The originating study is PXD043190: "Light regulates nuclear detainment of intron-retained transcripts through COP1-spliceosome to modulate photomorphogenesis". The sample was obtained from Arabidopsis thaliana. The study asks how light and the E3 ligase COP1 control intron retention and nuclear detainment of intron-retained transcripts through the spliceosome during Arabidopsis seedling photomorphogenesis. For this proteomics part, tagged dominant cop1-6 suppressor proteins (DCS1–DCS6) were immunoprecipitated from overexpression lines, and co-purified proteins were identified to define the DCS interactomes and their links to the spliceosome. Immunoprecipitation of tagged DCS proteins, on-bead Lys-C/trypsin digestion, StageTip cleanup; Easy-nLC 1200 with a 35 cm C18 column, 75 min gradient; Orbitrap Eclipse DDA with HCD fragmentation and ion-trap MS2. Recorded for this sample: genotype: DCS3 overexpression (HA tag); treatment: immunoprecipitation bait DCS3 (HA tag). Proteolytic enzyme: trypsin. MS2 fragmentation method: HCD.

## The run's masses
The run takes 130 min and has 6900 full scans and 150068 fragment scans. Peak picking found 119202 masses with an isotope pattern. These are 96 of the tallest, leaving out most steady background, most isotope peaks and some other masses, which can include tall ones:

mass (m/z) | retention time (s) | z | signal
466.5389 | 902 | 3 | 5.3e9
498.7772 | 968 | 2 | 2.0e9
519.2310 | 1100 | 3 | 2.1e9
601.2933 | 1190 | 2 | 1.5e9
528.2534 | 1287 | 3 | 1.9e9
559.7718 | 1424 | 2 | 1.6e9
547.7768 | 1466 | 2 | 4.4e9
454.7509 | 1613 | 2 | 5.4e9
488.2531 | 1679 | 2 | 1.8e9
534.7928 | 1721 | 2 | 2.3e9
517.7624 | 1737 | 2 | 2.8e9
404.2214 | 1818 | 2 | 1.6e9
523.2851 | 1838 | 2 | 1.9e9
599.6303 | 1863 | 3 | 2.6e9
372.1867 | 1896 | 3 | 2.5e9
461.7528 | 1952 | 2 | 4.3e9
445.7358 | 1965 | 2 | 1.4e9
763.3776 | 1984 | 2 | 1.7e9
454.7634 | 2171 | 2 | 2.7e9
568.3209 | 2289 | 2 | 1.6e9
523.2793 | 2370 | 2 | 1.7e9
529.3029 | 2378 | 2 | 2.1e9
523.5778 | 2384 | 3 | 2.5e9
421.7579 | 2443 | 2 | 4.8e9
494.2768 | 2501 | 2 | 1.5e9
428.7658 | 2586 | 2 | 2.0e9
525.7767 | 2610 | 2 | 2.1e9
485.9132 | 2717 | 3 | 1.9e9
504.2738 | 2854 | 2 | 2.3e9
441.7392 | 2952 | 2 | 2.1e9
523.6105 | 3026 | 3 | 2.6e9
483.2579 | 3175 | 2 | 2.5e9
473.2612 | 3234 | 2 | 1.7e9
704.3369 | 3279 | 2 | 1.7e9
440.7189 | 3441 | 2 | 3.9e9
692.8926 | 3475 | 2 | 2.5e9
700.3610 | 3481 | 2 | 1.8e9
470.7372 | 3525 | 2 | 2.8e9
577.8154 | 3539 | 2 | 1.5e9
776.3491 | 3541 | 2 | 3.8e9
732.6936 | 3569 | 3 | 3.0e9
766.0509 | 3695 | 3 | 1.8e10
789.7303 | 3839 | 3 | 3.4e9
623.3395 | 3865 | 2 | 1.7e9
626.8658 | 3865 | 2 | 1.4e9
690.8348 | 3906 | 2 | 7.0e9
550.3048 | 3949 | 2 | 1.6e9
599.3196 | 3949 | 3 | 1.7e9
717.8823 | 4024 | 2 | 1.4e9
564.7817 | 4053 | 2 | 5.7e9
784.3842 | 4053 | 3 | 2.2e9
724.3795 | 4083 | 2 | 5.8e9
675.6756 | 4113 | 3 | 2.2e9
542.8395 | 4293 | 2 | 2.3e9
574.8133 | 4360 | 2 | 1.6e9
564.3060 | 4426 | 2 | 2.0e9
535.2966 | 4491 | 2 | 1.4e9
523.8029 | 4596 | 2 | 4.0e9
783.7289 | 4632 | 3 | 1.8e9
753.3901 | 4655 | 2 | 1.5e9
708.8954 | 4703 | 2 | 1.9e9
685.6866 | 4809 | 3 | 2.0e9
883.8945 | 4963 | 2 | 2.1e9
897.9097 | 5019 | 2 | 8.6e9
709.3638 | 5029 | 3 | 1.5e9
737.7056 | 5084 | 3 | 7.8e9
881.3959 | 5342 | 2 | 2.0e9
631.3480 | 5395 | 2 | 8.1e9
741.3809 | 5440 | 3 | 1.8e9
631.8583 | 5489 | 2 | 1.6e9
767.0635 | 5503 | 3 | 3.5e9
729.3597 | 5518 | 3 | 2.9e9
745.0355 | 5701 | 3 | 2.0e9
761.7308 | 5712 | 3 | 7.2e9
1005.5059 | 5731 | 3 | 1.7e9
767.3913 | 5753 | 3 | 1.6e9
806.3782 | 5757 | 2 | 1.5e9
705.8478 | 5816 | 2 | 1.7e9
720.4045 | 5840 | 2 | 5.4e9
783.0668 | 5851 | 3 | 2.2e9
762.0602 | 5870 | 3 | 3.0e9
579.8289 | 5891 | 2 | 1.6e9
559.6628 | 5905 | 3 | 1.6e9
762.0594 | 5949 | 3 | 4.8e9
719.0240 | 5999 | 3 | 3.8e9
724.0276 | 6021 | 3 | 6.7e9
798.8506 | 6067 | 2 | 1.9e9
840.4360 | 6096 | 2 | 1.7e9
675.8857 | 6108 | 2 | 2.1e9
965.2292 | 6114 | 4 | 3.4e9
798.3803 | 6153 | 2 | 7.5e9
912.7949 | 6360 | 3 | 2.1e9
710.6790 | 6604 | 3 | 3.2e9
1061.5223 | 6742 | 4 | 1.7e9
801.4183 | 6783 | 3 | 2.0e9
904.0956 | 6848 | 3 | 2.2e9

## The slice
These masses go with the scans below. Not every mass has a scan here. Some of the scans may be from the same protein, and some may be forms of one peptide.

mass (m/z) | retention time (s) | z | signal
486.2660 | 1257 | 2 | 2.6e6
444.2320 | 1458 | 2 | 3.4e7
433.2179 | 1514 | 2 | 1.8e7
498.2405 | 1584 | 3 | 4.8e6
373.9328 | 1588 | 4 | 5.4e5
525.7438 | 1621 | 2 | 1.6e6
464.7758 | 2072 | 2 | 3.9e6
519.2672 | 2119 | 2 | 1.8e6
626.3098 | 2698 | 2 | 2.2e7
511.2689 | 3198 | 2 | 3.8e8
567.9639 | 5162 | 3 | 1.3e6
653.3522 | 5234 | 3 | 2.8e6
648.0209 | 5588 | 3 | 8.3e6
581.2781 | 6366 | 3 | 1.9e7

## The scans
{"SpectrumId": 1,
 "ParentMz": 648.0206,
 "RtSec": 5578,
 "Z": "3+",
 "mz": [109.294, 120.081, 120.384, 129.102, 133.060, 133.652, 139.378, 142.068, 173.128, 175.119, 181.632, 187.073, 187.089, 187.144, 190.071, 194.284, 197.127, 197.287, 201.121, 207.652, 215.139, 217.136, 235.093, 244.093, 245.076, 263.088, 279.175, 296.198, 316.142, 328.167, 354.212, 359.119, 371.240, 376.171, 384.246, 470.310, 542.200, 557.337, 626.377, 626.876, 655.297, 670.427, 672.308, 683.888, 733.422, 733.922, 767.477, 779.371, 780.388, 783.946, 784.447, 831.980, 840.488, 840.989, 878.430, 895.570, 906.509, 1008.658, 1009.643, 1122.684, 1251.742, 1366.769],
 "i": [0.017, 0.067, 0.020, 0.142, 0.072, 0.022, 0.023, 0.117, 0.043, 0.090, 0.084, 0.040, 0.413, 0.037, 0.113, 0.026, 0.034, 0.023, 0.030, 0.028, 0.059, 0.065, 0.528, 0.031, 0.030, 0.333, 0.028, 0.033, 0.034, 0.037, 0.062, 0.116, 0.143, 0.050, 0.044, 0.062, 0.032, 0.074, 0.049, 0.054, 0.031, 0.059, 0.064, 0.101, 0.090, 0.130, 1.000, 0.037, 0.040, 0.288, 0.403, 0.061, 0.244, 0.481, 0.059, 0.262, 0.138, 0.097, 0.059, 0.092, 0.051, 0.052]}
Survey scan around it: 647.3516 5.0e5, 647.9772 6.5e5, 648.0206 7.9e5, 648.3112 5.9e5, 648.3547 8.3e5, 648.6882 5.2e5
Matched peaks: {"y1 +R": 175.119, "y3 +PV": 371.240, "y4 +V": 470.310, "y5 +S": 557.337, "y5^2": 279.175, "y6 +L": 670.427, "y7 +P": 767.477, "y7^2": 384.246, "y8 +K": 895.570, "y9 +L": 1008.658, "y11 +EN": 1251.742, "y11^2": 626.377, "y12 +D": 1366.769, "y12^2": 683.888, "y13^2 +V": 733.422, "y14^2 +T": 783.946, "y15^2 +L": 840.488, "b2 +MM": 263.088, "b3 +L": 376.171, "y3-NH3": 354.212, "y15-NH3^2": 831.980, "b2-H2O": 245.076, "a2": 235.093, "TV-CO internal": 173.128, "LT-CO internal": 187.144, "VP internal": 197.127, "TV internal": 201.121, "LT internal": 215.139, "EN internal": 244.093, "VPV internal": 296.198, "DEN internal": 359.119, "y11^2 iso1": 626.876, "y13^2 iso1": 733.922, "y14^2 iso1": 784.447, "y15^2 iso1": 840.989}
Hits:
1. MMLTVDENLKPLSVPVR | 99%
Protein: 26S proteasome non-ATPase regulatory subunit 2 homolog A (RPN1A, Q9SIV2)

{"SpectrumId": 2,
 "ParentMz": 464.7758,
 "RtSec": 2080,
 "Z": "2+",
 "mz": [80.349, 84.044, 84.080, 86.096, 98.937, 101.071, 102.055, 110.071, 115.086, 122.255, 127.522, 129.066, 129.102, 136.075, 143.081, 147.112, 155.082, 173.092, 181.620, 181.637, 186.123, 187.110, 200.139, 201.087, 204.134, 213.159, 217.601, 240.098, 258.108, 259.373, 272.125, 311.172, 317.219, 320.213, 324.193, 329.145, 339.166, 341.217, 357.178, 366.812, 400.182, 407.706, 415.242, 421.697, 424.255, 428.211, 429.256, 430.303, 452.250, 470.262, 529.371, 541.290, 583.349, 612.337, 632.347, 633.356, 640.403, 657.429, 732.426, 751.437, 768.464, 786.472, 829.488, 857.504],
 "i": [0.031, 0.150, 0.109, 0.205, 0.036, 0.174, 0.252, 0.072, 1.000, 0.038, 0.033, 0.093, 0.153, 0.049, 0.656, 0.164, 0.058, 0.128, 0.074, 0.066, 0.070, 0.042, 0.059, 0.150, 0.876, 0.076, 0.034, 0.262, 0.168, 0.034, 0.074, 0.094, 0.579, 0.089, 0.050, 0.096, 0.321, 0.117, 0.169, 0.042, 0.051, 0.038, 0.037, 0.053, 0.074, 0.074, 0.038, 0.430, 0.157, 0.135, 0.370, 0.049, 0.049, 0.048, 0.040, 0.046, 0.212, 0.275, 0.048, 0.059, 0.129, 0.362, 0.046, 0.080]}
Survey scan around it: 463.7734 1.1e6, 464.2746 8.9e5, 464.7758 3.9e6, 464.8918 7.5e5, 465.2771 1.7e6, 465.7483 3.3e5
Matched peaks: {"y1 +K": 147.112, "y2 +G": 204.134, "y3 +I": 317.219, "y4 +L": 430.303, "y5 +V": 529.371, "y6 +Q": 657.429, "y7 +E": 786.472, "y8 +A": 857.504, "y8^2": 429.256, "b2 +AA": 143.081, "b3 +E": 272.125, "b4 +Q": 400.182, "b6 +VL": 612.337, "y1-H2O": 129.102, "y2-H2O": 186.123, "y2-NH3": 187.110, "y6-NH3": 640.403, "y7-H2O": 768.464, "a2": 115.086, "AE-CO internal": 173.092, "AE internal": 201.087, "VL internal": 213.159, "EQ-H2O internal": 240.098, "EQ internal": 258.108, "AEQ internal": 329.145, "EQV-H2O internal": 339.166, "QVL internal": 341.217, "EQV internal": 357.178, "AEQV internal": 428.211, "EQVL internal": 470.262, "imm(E-H2O)": 84.044, "imm(K-NH3)": 84.080, "imm(L/I)": 86.096, "imm(Q)": 101.071, "imm(E)": 102.055}
Hits:
1. AAEQVLIGK | 99%
Protein: ATP-dependent zinc metalloprotease FTSH 3, mitochondrial (FTSH3, Q84WU8)

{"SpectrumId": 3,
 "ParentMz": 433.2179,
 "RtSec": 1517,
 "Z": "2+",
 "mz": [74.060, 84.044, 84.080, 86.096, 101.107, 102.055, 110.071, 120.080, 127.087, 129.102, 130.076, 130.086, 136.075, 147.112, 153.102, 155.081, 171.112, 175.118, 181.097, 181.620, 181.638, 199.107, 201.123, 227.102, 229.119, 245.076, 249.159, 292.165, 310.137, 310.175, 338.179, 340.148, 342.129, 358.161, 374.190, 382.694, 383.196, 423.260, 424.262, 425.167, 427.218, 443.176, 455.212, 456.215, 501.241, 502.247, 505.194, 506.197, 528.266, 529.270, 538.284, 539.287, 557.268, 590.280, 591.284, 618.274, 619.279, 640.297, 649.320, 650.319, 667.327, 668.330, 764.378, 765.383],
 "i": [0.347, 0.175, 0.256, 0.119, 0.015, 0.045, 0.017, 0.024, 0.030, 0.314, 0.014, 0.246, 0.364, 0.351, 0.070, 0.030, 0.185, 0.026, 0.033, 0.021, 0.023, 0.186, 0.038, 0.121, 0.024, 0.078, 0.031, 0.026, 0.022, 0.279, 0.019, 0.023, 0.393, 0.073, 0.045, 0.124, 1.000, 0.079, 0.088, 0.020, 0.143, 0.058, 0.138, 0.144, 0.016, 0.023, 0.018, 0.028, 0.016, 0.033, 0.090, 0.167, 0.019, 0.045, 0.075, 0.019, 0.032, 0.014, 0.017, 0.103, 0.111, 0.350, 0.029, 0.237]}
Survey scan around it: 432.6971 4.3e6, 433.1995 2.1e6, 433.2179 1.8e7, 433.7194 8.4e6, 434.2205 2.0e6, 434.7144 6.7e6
Matched peaks: {"y1 +K": 147.112, "y2 +Y": 310.175, "y3 +I": 423.260, "y4 +D": 538.284, "y5 +E": 667.327, "y6 +P": 764.378, "y6^2": 382.694, "b2 +TP": 199.107, "b4 +ED": 443.176, "y1-H2O": 129.102, "y1-NH3": 130.086, "y2-H2O": 292.165, "y5-H2O": 649.320, "b2-H2O": 181.097, "b3-H2O": 310.137, "b4-H2O": 425.167, "a1": 74.060, "a2": 171.112, "EDI-H2O internal": 340.148, "PED internal": 342.129, "EDI internal": 358.161, "PEDI internal": 455.212, "PEDIY internal": 618.274, "imm(E-H2O)": 84.044, "imm(K-NH3)": 84.080, "imm(L/I)": 86.096, "imm(K)": 101.107, "imm(E)": 102.055, "imm(Y)": 136.075}
Hits:
1. TPEDIYK | 99%
Protein: 26S proteasome non-ATPase regulatory subunit 2 homolog A (RPN1A, Q9SIV2) (or a close relative)

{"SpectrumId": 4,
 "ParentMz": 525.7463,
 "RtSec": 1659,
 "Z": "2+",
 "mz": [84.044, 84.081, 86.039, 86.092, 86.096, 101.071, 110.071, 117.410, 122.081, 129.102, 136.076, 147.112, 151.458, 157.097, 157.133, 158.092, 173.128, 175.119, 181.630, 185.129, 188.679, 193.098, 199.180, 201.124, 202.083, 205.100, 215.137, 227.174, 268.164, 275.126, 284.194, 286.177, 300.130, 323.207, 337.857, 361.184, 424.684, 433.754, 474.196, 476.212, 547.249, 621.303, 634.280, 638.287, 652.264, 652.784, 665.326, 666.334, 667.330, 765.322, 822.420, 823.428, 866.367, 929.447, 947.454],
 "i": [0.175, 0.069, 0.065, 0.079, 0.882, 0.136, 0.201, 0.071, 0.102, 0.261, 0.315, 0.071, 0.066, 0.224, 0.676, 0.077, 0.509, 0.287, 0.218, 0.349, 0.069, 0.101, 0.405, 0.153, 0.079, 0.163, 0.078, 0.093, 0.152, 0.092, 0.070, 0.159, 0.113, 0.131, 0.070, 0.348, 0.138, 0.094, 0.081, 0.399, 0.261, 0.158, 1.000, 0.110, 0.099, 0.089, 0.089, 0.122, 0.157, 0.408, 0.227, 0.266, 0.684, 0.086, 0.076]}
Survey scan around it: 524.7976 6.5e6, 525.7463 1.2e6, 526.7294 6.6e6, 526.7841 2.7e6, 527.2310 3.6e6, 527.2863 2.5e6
Matched peaks: {"y1 +R": 175.119, "y3 +GE": 361.184, "y4 +D": 476.212, "y5 +A": 547.249, "y6 +S": 634.280, "y7 +M": 765.322, "y8 +T": 866.367, "b2 +AL": 185.129, "b3 +T": 286.177, "y1-NH3": 158.092, "y8-H2O^2": 424.684, "b3-H2O": 268.164, "a2": 157.133, "imm(E-H2O)": 84.044, "imm(L/I)": 86.096}
Hits:
1. ALTMSADGER | 99%
Protein: 26S proteasome non-ATPase regulatory subunit 2 homolog A (RPN1A, Q9SIV2)

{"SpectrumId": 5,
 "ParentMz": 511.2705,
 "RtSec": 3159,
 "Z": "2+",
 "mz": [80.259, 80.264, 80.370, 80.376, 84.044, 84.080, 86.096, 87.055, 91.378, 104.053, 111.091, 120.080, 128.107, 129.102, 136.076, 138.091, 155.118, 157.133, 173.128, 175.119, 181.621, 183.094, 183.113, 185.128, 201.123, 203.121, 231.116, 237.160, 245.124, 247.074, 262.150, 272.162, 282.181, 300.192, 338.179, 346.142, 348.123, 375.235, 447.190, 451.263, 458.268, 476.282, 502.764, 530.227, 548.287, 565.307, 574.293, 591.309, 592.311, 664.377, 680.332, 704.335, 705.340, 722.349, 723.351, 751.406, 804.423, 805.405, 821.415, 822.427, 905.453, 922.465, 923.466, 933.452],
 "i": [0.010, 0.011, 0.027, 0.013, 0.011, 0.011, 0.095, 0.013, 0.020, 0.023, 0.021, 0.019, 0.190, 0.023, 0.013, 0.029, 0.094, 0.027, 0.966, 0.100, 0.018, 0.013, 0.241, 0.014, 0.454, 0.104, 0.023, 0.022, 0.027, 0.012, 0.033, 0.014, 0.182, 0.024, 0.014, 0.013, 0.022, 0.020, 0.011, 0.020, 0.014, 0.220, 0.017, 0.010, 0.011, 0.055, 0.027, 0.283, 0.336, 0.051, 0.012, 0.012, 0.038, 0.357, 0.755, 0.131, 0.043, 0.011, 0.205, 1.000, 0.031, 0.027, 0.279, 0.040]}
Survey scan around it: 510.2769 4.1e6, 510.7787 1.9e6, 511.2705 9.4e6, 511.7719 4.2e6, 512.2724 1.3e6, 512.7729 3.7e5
Matched peaks: {"y1 +R": 175.119, "y2 +S": 262.150, "y3 +L": 375.235, "y4 +T": 476.282, "y5 +D": 591.309, "y6 +M": 722.349, "y7 +V": 821.415, "y8 +T": 922.465, "b2 +VT": 201.123, "b3 +V": 300.192, "y2-NH3": 245.124, "y4-H2O": 458.268, "y6-H2O": 704.335, "b2-H2O": 183.113, "b3-H2O": 282.181, "a2": 173.128, "VM-CO internal": 203.121, "VM internal": 231.116, "MD internal": 247.074, "VMD internal": 346.142, "MDT internal": 348.123, "TVMD internal": 447.190, "imm(L/I)": 86.096, "imm(M)": 104.053}
Hits:
1. VTVMDTLSR | 99%
Protein: 26S proteasome non-ATPase regulatory subunit 2 homolog A (RPN1A, Q9SIV2) (or a close relative)

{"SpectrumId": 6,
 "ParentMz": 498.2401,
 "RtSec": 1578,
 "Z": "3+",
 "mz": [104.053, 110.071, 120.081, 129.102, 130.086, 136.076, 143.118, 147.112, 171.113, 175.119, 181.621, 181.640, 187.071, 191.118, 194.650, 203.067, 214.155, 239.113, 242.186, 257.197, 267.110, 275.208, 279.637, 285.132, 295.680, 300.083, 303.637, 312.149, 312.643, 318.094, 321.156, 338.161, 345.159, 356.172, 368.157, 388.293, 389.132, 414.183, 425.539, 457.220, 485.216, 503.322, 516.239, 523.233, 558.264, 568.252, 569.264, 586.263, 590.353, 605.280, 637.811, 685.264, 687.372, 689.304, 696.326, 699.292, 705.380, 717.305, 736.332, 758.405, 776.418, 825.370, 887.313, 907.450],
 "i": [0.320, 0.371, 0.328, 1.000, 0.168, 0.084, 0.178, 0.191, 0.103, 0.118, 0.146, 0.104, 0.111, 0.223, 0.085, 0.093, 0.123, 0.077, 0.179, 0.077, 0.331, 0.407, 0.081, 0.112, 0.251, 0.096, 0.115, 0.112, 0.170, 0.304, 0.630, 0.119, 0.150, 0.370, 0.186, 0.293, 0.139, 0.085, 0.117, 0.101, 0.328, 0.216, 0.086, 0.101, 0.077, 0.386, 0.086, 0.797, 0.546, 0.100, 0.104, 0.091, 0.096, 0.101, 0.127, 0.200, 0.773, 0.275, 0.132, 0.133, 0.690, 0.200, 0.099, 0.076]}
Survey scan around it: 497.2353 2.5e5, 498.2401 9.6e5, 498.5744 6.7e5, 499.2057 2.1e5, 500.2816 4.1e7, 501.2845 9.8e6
Matched peaks: {"y1 +K": 147.112, "y2 +K": 275.208, "y3 +L": 388.293, "y3^2": 194.650, "y4 +D": 503.322, "y5 +S": 590.353, "y5^2": 295.680, "y6 +D": 705.380, "y7 +A": 776.418, "y8 +M": 907.450, "y11^2 +HET": 637.811, "y11^3": 425.539, "b3 +AFH": 356.172, "b4 +E": 485.216, "b5 +T": 586.263, "b6 +M": 717.305, "y1-H2O": 129.102, "y1-NH3": 130.086, "y2-H2O": 257.197, "y6-H2O": 687.372, "y7-H2O": 758.405, "b3-H2O": 338.161, "b5-H2O": 568.252, "b6-H2O": 699.292, "a2": 191.118, "a4": 457.220, "a5": 558.264, "a6": 689.304, "AD internal": 187.071, "DS internal": 203.067, "HE-CO internal": 239.113, "LK internal": 242.186, "HE internal": 267.110, "DSD-H2O internal": 300.083, "DSD internal": 318.094, "HET internal": 368.157, "ADSD internal": 389.132, "imm(M)": 104.053, "imm(H)": 110.071, "imm(F)": 120.081}
Hits:
1. AFHETMADSDLKK | 99%
Protein: 26S proteasome non-ATPase regulatory subunit 2 homolog A (RPN1A, Q9SIV2)

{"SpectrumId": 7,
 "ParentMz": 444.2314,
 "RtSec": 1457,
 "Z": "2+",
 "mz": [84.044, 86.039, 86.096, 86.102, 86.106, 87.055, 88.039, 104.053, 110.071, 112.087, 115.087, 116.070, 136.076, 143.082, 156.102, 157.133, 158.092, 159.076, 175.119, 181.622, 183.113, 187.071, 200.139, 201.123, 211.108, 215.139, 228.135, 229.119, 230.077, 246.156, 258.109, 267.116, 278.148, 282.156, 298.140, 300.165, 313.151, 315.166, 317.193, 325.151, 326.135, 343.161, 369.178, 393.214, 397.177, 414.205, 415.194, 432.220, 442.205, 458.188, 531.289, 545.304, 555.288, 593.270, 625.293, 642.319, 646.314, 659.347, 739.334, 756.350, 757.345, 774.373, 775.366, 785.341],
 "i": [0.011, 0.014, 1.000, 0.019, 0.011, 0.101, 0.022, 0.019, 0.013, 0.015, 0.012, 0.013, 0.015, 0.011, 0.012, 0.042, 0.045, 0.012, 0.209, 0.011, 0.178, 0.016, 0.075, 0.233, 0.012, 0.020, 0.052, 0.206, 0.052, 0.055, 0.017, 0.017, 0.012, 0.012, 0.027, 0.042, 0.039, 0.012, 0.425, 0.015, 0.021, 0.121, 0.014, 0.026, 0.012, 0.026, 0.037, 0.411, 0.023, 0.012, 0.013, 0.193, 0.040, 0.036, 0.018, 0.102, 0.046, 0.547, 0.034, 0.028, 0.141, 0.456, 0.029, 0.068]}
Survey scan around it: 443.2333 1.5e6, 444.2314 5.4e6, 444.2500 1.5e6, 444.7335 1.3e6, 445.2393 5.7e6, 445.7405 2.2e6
Matched peaks: {"y1 +R": 175.119, "y5": 545.304, "y6 +N": 659.347, "b2 +DI": 229.119, "b3 +N": 343.161, "y1-NH3": 158.092, "y6-NH3": 642.319, "b2-H2O": 211.108, "b3-H2O": 325.151, "b3-NH3": 326.135, "a1": 88.039, "a2": 201.123, "a3": 315.166, "AA-CO internal": 115.087, "AA internal": 143.082, "IN-CO internal": 200.139, "IN internal": 228.135, "imm(L/I)": 86.096, "imm(N)": 87.055, "imm(R-NH3)": 112.087}
Hits:
1. DINAALDR | 55%
2. IDNAALDR | 5%
The peaks leave doubt about the order of one residue pair.
Protein: Protein unc-13 homolog (PATROL1, Q8RX56), if the peptide is right

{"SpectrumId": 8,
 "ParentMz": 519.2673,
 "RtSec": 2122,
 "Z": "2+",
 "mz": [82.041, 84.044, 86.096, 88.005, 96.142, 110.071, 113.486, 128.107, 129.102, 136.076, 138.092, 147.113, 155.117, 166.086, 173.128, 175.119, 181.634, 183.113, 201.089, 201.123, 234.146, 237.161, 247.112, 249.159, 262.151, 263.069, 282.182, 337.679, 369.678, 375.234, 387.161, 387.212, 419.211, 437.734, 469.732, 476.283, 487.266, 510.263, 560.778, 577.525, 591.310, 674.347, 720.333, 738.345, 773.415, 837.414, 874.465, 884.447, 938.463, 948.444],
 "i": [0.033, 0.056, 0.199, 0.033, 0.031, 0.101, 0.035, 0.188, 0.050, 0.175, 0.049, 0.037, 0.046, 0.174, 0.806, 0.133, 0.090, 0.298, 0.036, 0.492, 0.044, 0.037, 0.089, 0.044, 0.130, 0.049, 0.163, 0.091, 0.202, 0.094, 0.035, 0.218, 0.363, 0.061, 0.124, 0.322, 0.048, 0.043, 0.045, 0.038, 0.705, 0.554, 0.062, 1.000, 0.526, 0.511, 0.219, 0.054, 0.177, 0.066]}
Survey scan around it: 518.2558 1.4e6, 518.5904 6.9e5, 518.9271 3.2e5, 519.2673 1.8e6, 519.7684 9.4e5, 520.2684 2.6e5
Against scan 5, the neutral mass is about 15.99 Da heavier. Recurring here: scan 5's b2, y1, y2, y3, y4 and y5. Moved by the same mass: scan 5's y6 to 738.345, y7 to 837.414, y8 to 938.463.
Matched peaks: {"y1 +R": 175.119, "y2 +S": 262.151, "y3 +L": 375.234, "y4 +T": 476.283, "y5 +D": 591.310, "y6 +M(+15.99)": 738.345, "y6^2": 369.678, "y7 +V": 837.414, "y7^2": 419.211, "y8 +T": 938.463, "y8^2": 469.732, "b2 +VT": 201.123, "y6-CH4SO": 674.347, "y6-H2O": 720.333, "y6-CH4SO^2": 337.679, "y7-CH4SO": 773.415, "y7-CH4SO^2": 387.212, "y8-CH4SO": 874.465, "y8-CH4SO^2": 437.734, "b2-H2O": 183.113, "b3-H2O": 282.182, "a2": 173.128, "p-CH4SO^2": 487.266, "p-H2O^2": 510.263, "VM(+15.99) internal": 247.112, "M(+15.99)D internal": 263.069, "imm(L/I)": 86.096}
Hits:
1. VTVM(+15.99)DTLSR | 99%
Protein: 26S proteasome non-ATPase regulatory subunit 2 homolog A (RPN1A, Q9SIV2) (or a close relative)

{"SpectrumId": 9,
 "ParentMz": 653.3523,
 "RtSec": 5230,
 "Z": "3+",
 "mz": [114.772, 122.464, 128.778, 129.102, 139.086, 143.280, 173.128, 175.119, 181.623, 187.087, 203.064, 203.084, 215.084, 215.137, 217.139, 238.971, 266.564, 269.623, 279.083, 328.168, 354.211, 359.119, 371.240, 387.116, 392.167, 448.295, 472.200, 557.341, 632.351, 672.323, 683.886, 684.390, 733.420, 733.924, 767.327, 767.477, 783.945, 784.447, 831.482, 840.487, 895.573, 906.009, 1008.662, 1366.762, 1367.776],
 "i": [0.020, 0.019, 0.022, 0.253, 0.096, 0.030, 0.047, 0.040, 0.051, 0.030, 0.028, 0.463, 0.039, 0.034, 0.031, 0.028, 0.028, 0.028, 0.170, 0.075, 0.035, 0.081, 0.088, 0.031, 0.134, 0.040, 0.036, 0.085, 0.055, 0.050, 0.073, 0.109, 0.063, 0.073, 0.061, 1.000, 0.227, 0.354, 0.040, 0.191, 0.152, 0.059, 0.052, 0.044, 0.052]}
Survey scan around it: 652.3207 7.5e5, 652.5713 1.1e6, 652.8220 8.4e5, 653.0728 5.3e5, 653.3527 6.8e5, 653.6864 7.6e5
Against scan 1, this peptide measures about 16.00 Da heavier. Shared peaks include that scan's y7, y8, y9, y12, y12^2, y13^2, y14^2 and y15^2. Shifted by that mass: that scan's b2 to 279.083, b3 to 392.167.
Matched peaks: {"y1 +R": 175.119, "y3 +PV": 371.240, "y5 +SV": 557.341, "y7 +PL": 767.477, "y8 +K": 895.573, "y9 +L": 1008.662, "y12 +DEN": 1366.762, "y12^2": 683.886, "y13^2 +V": 733.420, "y14^2 +T": 783.945, "y15^2 +L": 840.487, "y16^2 +M": 906.009, "b2 +M(+15.99)M": 279.083, "b3 +L": 392.167, "y3-NH3": 354.211, "y15-H2O^2": 831.482, "b2-CH4SO": 215.084, "b3-CH4SO": 328.168, "LT internal": 215.137, "DEN internal": 359.119, "DENL internal": 472.200, "y12^2 iso1": 684.390, "y13^2 iso1": 733.924, "y14^2 iso1": 784.447, "y12 iso1": 1367.776}
Hits:
1. M(+15.99)MLTVDENLKPLSVPVR | 90%
2. MM(+15.99)LTVDENLKPLSVPVR | 5%
Same sequence; the site is what is uncertain.
Protein: 26S proteasome non-ATPase regulatory subunit 2 homolog A (RPN1A, Q9SIV2)

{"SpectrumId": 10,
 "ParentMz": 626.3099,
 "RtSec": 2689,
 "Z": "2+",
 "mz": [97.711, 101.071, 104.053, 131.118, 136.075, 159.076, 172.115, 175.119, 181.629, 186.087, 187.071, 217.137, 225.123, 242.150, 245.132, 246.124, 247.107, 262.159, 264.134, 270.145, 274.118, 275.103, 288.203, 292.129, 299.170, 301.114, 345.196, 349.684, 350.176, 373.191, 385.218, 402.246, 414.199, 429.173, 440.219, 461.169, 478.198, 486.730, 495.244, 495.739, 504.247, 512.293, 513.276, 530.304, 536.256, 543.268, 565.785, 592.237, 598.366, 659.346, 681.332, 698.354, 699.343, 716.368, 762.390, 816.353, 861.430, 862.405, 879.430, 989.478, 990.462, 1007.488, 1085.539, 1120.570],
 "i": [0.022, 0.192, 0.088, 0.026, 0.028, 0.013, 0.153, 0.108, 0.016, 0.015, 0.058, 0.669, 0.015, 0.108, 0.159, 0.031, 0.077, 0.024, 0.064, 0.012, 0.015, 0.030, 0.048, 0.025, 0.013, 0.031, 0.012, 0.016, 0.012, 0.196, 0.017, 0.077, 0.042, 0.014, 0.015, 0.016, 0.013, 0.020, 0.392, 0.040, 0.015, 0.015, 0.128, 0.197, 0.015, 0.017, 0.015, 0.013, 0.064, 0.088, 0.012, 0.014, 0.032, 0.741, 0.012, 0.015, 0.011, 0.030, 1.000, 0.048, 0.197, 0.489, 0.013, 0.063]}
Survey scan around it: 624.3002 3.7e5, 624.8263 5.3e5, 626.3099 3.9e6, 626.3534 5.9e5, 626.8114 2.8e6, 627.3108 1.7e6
Matched peaks: {"y1 +R": 175.119, "y2 +I": 288.203, "y3 +N": 402.246, "y4 +Q": 530.304, "y5 +E": 659.346, "y6 +G": 716.368, "y7 +Y": 879.430, "y7^2": 440.219, "y8 +Q": 1007.488, "y8^2": 504.247, "y9 +L": 1120.570, "b2 +ML": 245.132, "b3 +Q": 373.191, "b4 +Y": 536.256, "y3-NH3": 385.218, "y4-H2O": 512.293, "y4-NH3": 513.276, "y6-H2O": 698.354, "y6-NH3": 699.343, "y6-H2O^2": 349.684, "y6-NH3^2": 350.176, "y7-NH3": 862.405, "y8-H2O": 989.478, "y8-NH3": 990.462, "y8-H2O^2": 495.244, "y8-NH3^2": 495.739, "a2": 217.137, "a3": 345.196, "GE-CO internal": 159.076, "GE internal": 187.071, "LQ internal": 242.150, "QY-CO internal": 264.134, "QY internal": 292.129, "GEQN internal": 429.173, "imm(Q)": 101.071, "imm(M)": 104.053, "imm(Y)": 136.075}
Hits:
1. MLQYGEQNIR | 99%
Protein: 26S proteasome non-ATPase regulatory subunit 2 homolog A (RPN1A, Q9SIV2)

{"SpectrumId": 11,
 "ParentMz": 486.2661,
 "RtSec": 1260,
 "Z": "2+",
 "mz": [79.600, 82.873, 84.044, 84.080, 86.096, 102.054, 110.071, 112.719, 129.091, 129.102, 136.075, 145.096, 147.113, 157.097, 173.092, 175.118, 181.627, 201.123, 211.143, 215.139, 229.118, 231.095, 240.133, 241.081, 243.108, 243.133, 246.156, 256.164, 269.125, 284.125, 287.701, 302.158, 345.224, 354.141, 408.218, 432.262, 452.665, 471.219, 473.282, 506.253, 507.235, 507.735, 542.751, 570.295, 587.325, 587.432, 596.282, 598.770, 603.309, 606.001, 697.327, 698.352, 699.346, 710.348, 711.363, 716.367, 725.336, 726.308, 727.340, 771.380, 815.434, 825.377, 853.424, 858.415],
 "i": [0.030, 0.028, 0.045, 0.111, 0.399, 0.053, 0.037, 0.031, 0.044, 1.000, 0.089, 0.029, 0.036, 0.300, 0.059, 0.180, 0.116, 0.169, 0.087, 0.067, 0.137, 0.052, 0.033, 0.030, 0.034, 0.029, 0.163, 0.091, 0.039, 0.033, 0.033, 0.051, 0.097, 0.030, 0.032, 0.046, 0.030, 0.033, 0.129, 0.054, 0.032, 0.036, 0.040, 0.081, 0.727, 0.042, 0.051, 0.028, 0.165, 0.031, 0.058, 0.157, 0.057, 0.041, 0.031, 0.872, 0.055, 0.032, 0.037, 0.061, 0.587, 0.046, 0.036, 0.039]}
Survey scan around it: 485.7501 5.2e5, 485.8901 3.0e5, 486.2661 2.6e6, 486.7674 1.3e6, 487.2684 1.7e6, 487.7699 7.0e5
Matched peaks: {"y1 +R": 175.118, "y2 +A": 246.156, "y3 +V": 345.224, "y4 +Q": 473.282, "y5 +N": 587.325, "y6 +E": 716.367, "y7 +V": 815.434, "y7^2": 408.218, "b2 +GV": 157.097, "b3 +V": 256.164, "y5-NH3": 570.295, "y6-H2O": 698.352, "y6-NH3": 699.346, "a2": 129.102, "VE-CO internal": 201.123, "VE internal": 229.118, "NQ internal": 243.108, "VENQ internal": 471.219, "imm(E-H2O)": 84.044, "imm(E)": 102.054}
Hits:
1. GVVENQVAR | 99%
Protein: Protein unc-13 homolog (PATROL1, Q8RX56)

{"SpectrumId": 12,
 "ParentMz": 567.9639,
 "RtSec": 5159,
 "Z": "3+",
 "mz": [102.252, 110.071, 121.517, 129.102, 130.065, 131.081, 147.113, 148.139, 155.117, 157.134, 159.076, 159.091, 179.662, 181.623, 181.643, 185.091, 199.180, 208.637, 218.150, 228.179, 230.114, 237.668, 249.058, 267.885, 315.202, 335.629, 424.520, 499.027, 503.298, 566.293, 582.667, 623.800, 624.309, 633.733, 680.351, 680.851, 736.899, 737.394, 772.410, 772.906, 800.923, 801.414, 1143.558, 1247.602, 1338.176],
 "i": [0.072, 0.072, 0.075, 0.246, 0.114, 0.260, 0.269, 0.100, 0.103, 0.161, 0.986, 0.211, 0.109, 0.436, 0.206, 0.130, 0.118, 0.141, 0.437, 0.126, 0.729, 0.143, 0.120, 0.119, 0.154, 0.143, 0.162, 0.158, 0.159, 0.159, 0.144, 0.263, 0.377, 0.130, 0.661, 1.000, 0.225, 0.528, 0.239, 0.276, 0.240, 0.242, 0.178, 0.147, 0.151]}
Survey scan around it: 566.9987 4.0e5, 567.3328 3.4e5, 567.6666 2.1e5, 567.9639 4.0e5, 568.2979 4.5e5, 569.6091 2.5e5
Matched peaks: {"y1 +K": 147.113, "y2 +A": 218.150, "y4 +WV": 503.298, "y9^2": 566.293, "y10^2 +D": 623.800, "y11^2 +I": 680.351, "y13^2 +AI": 772.410, "y14^2 +G": 800.923, "b2 +TG": 159.076, "b3 +A": 230.114, "y1-H2O": 129.102, "a2": 131.081, "imm(W)": 159.091, "y11^2 iso1": 680.851, "y13^2 iso1": 772.906}
Hits:
1. TGAIIDEEVRDWVAK | 99%
Protein: ATP-dependent zinc metalloprotease FTSH 3, mitochondrial (FTSH3, Q84WU8)

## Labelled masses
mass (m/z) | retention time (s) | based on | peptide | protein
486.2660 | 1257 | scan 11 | GVVENQVAR | PATROL1
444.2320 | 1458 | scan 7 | DINAALDR (uncertain) | PATROL1, if the peptide is right
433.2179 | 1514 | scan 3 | TPEDIYK | RPN1A (or a close relative)
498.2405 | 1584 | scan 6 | AFHETMADSDLKK | RPN1A
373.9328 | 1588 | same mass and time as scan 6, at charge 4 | AFHETMADSDLKK | RPN1A
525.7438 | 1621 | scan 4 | ALTMSADGER | RPN1A
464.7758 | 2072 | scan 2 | AAEQVLIGK | FTSH3
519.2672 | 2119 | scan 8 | VTVM(+15.99)DTLSR | RPN1A (or a close relative)
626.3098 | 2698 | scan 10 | MLQYGEQNIR | RPN1A
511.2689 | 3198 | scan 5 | VTVMDTLSR | RPN1A (or a close relative)
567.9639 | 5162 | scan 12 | TGAIIDEEVRDWVAK | FTSH3
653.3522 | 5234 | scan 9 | M(+15.99)MLTVDENLKPLSVPVR (site uncertain) | RPN1A
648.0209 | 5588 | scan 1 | MMLTVDENLKPLSVPVR | RPN1A
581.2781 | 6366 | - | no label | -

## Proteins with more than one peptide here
- Scans 1, 3, 4, 5, 6, 8, 9 and 10: 6 peptides of 26S proteasome non-ATPase regulatory subunit 2 homolog A (RPN1A, Q9SIV2). These scans cover residues 102-114, 124-133, 343-349, 660-669, 686-694 and 811-827 of its 891 residues. 2 of the peptides could also come from a close relative.
- Scans 2 and 12: 2 peptides of ATP-dependent zinc metalloprotease FTSH 3, mitochondrial (FTSH3, Q84WU8). These scans cover residues 646-654 and 705-719 of its 809 residues.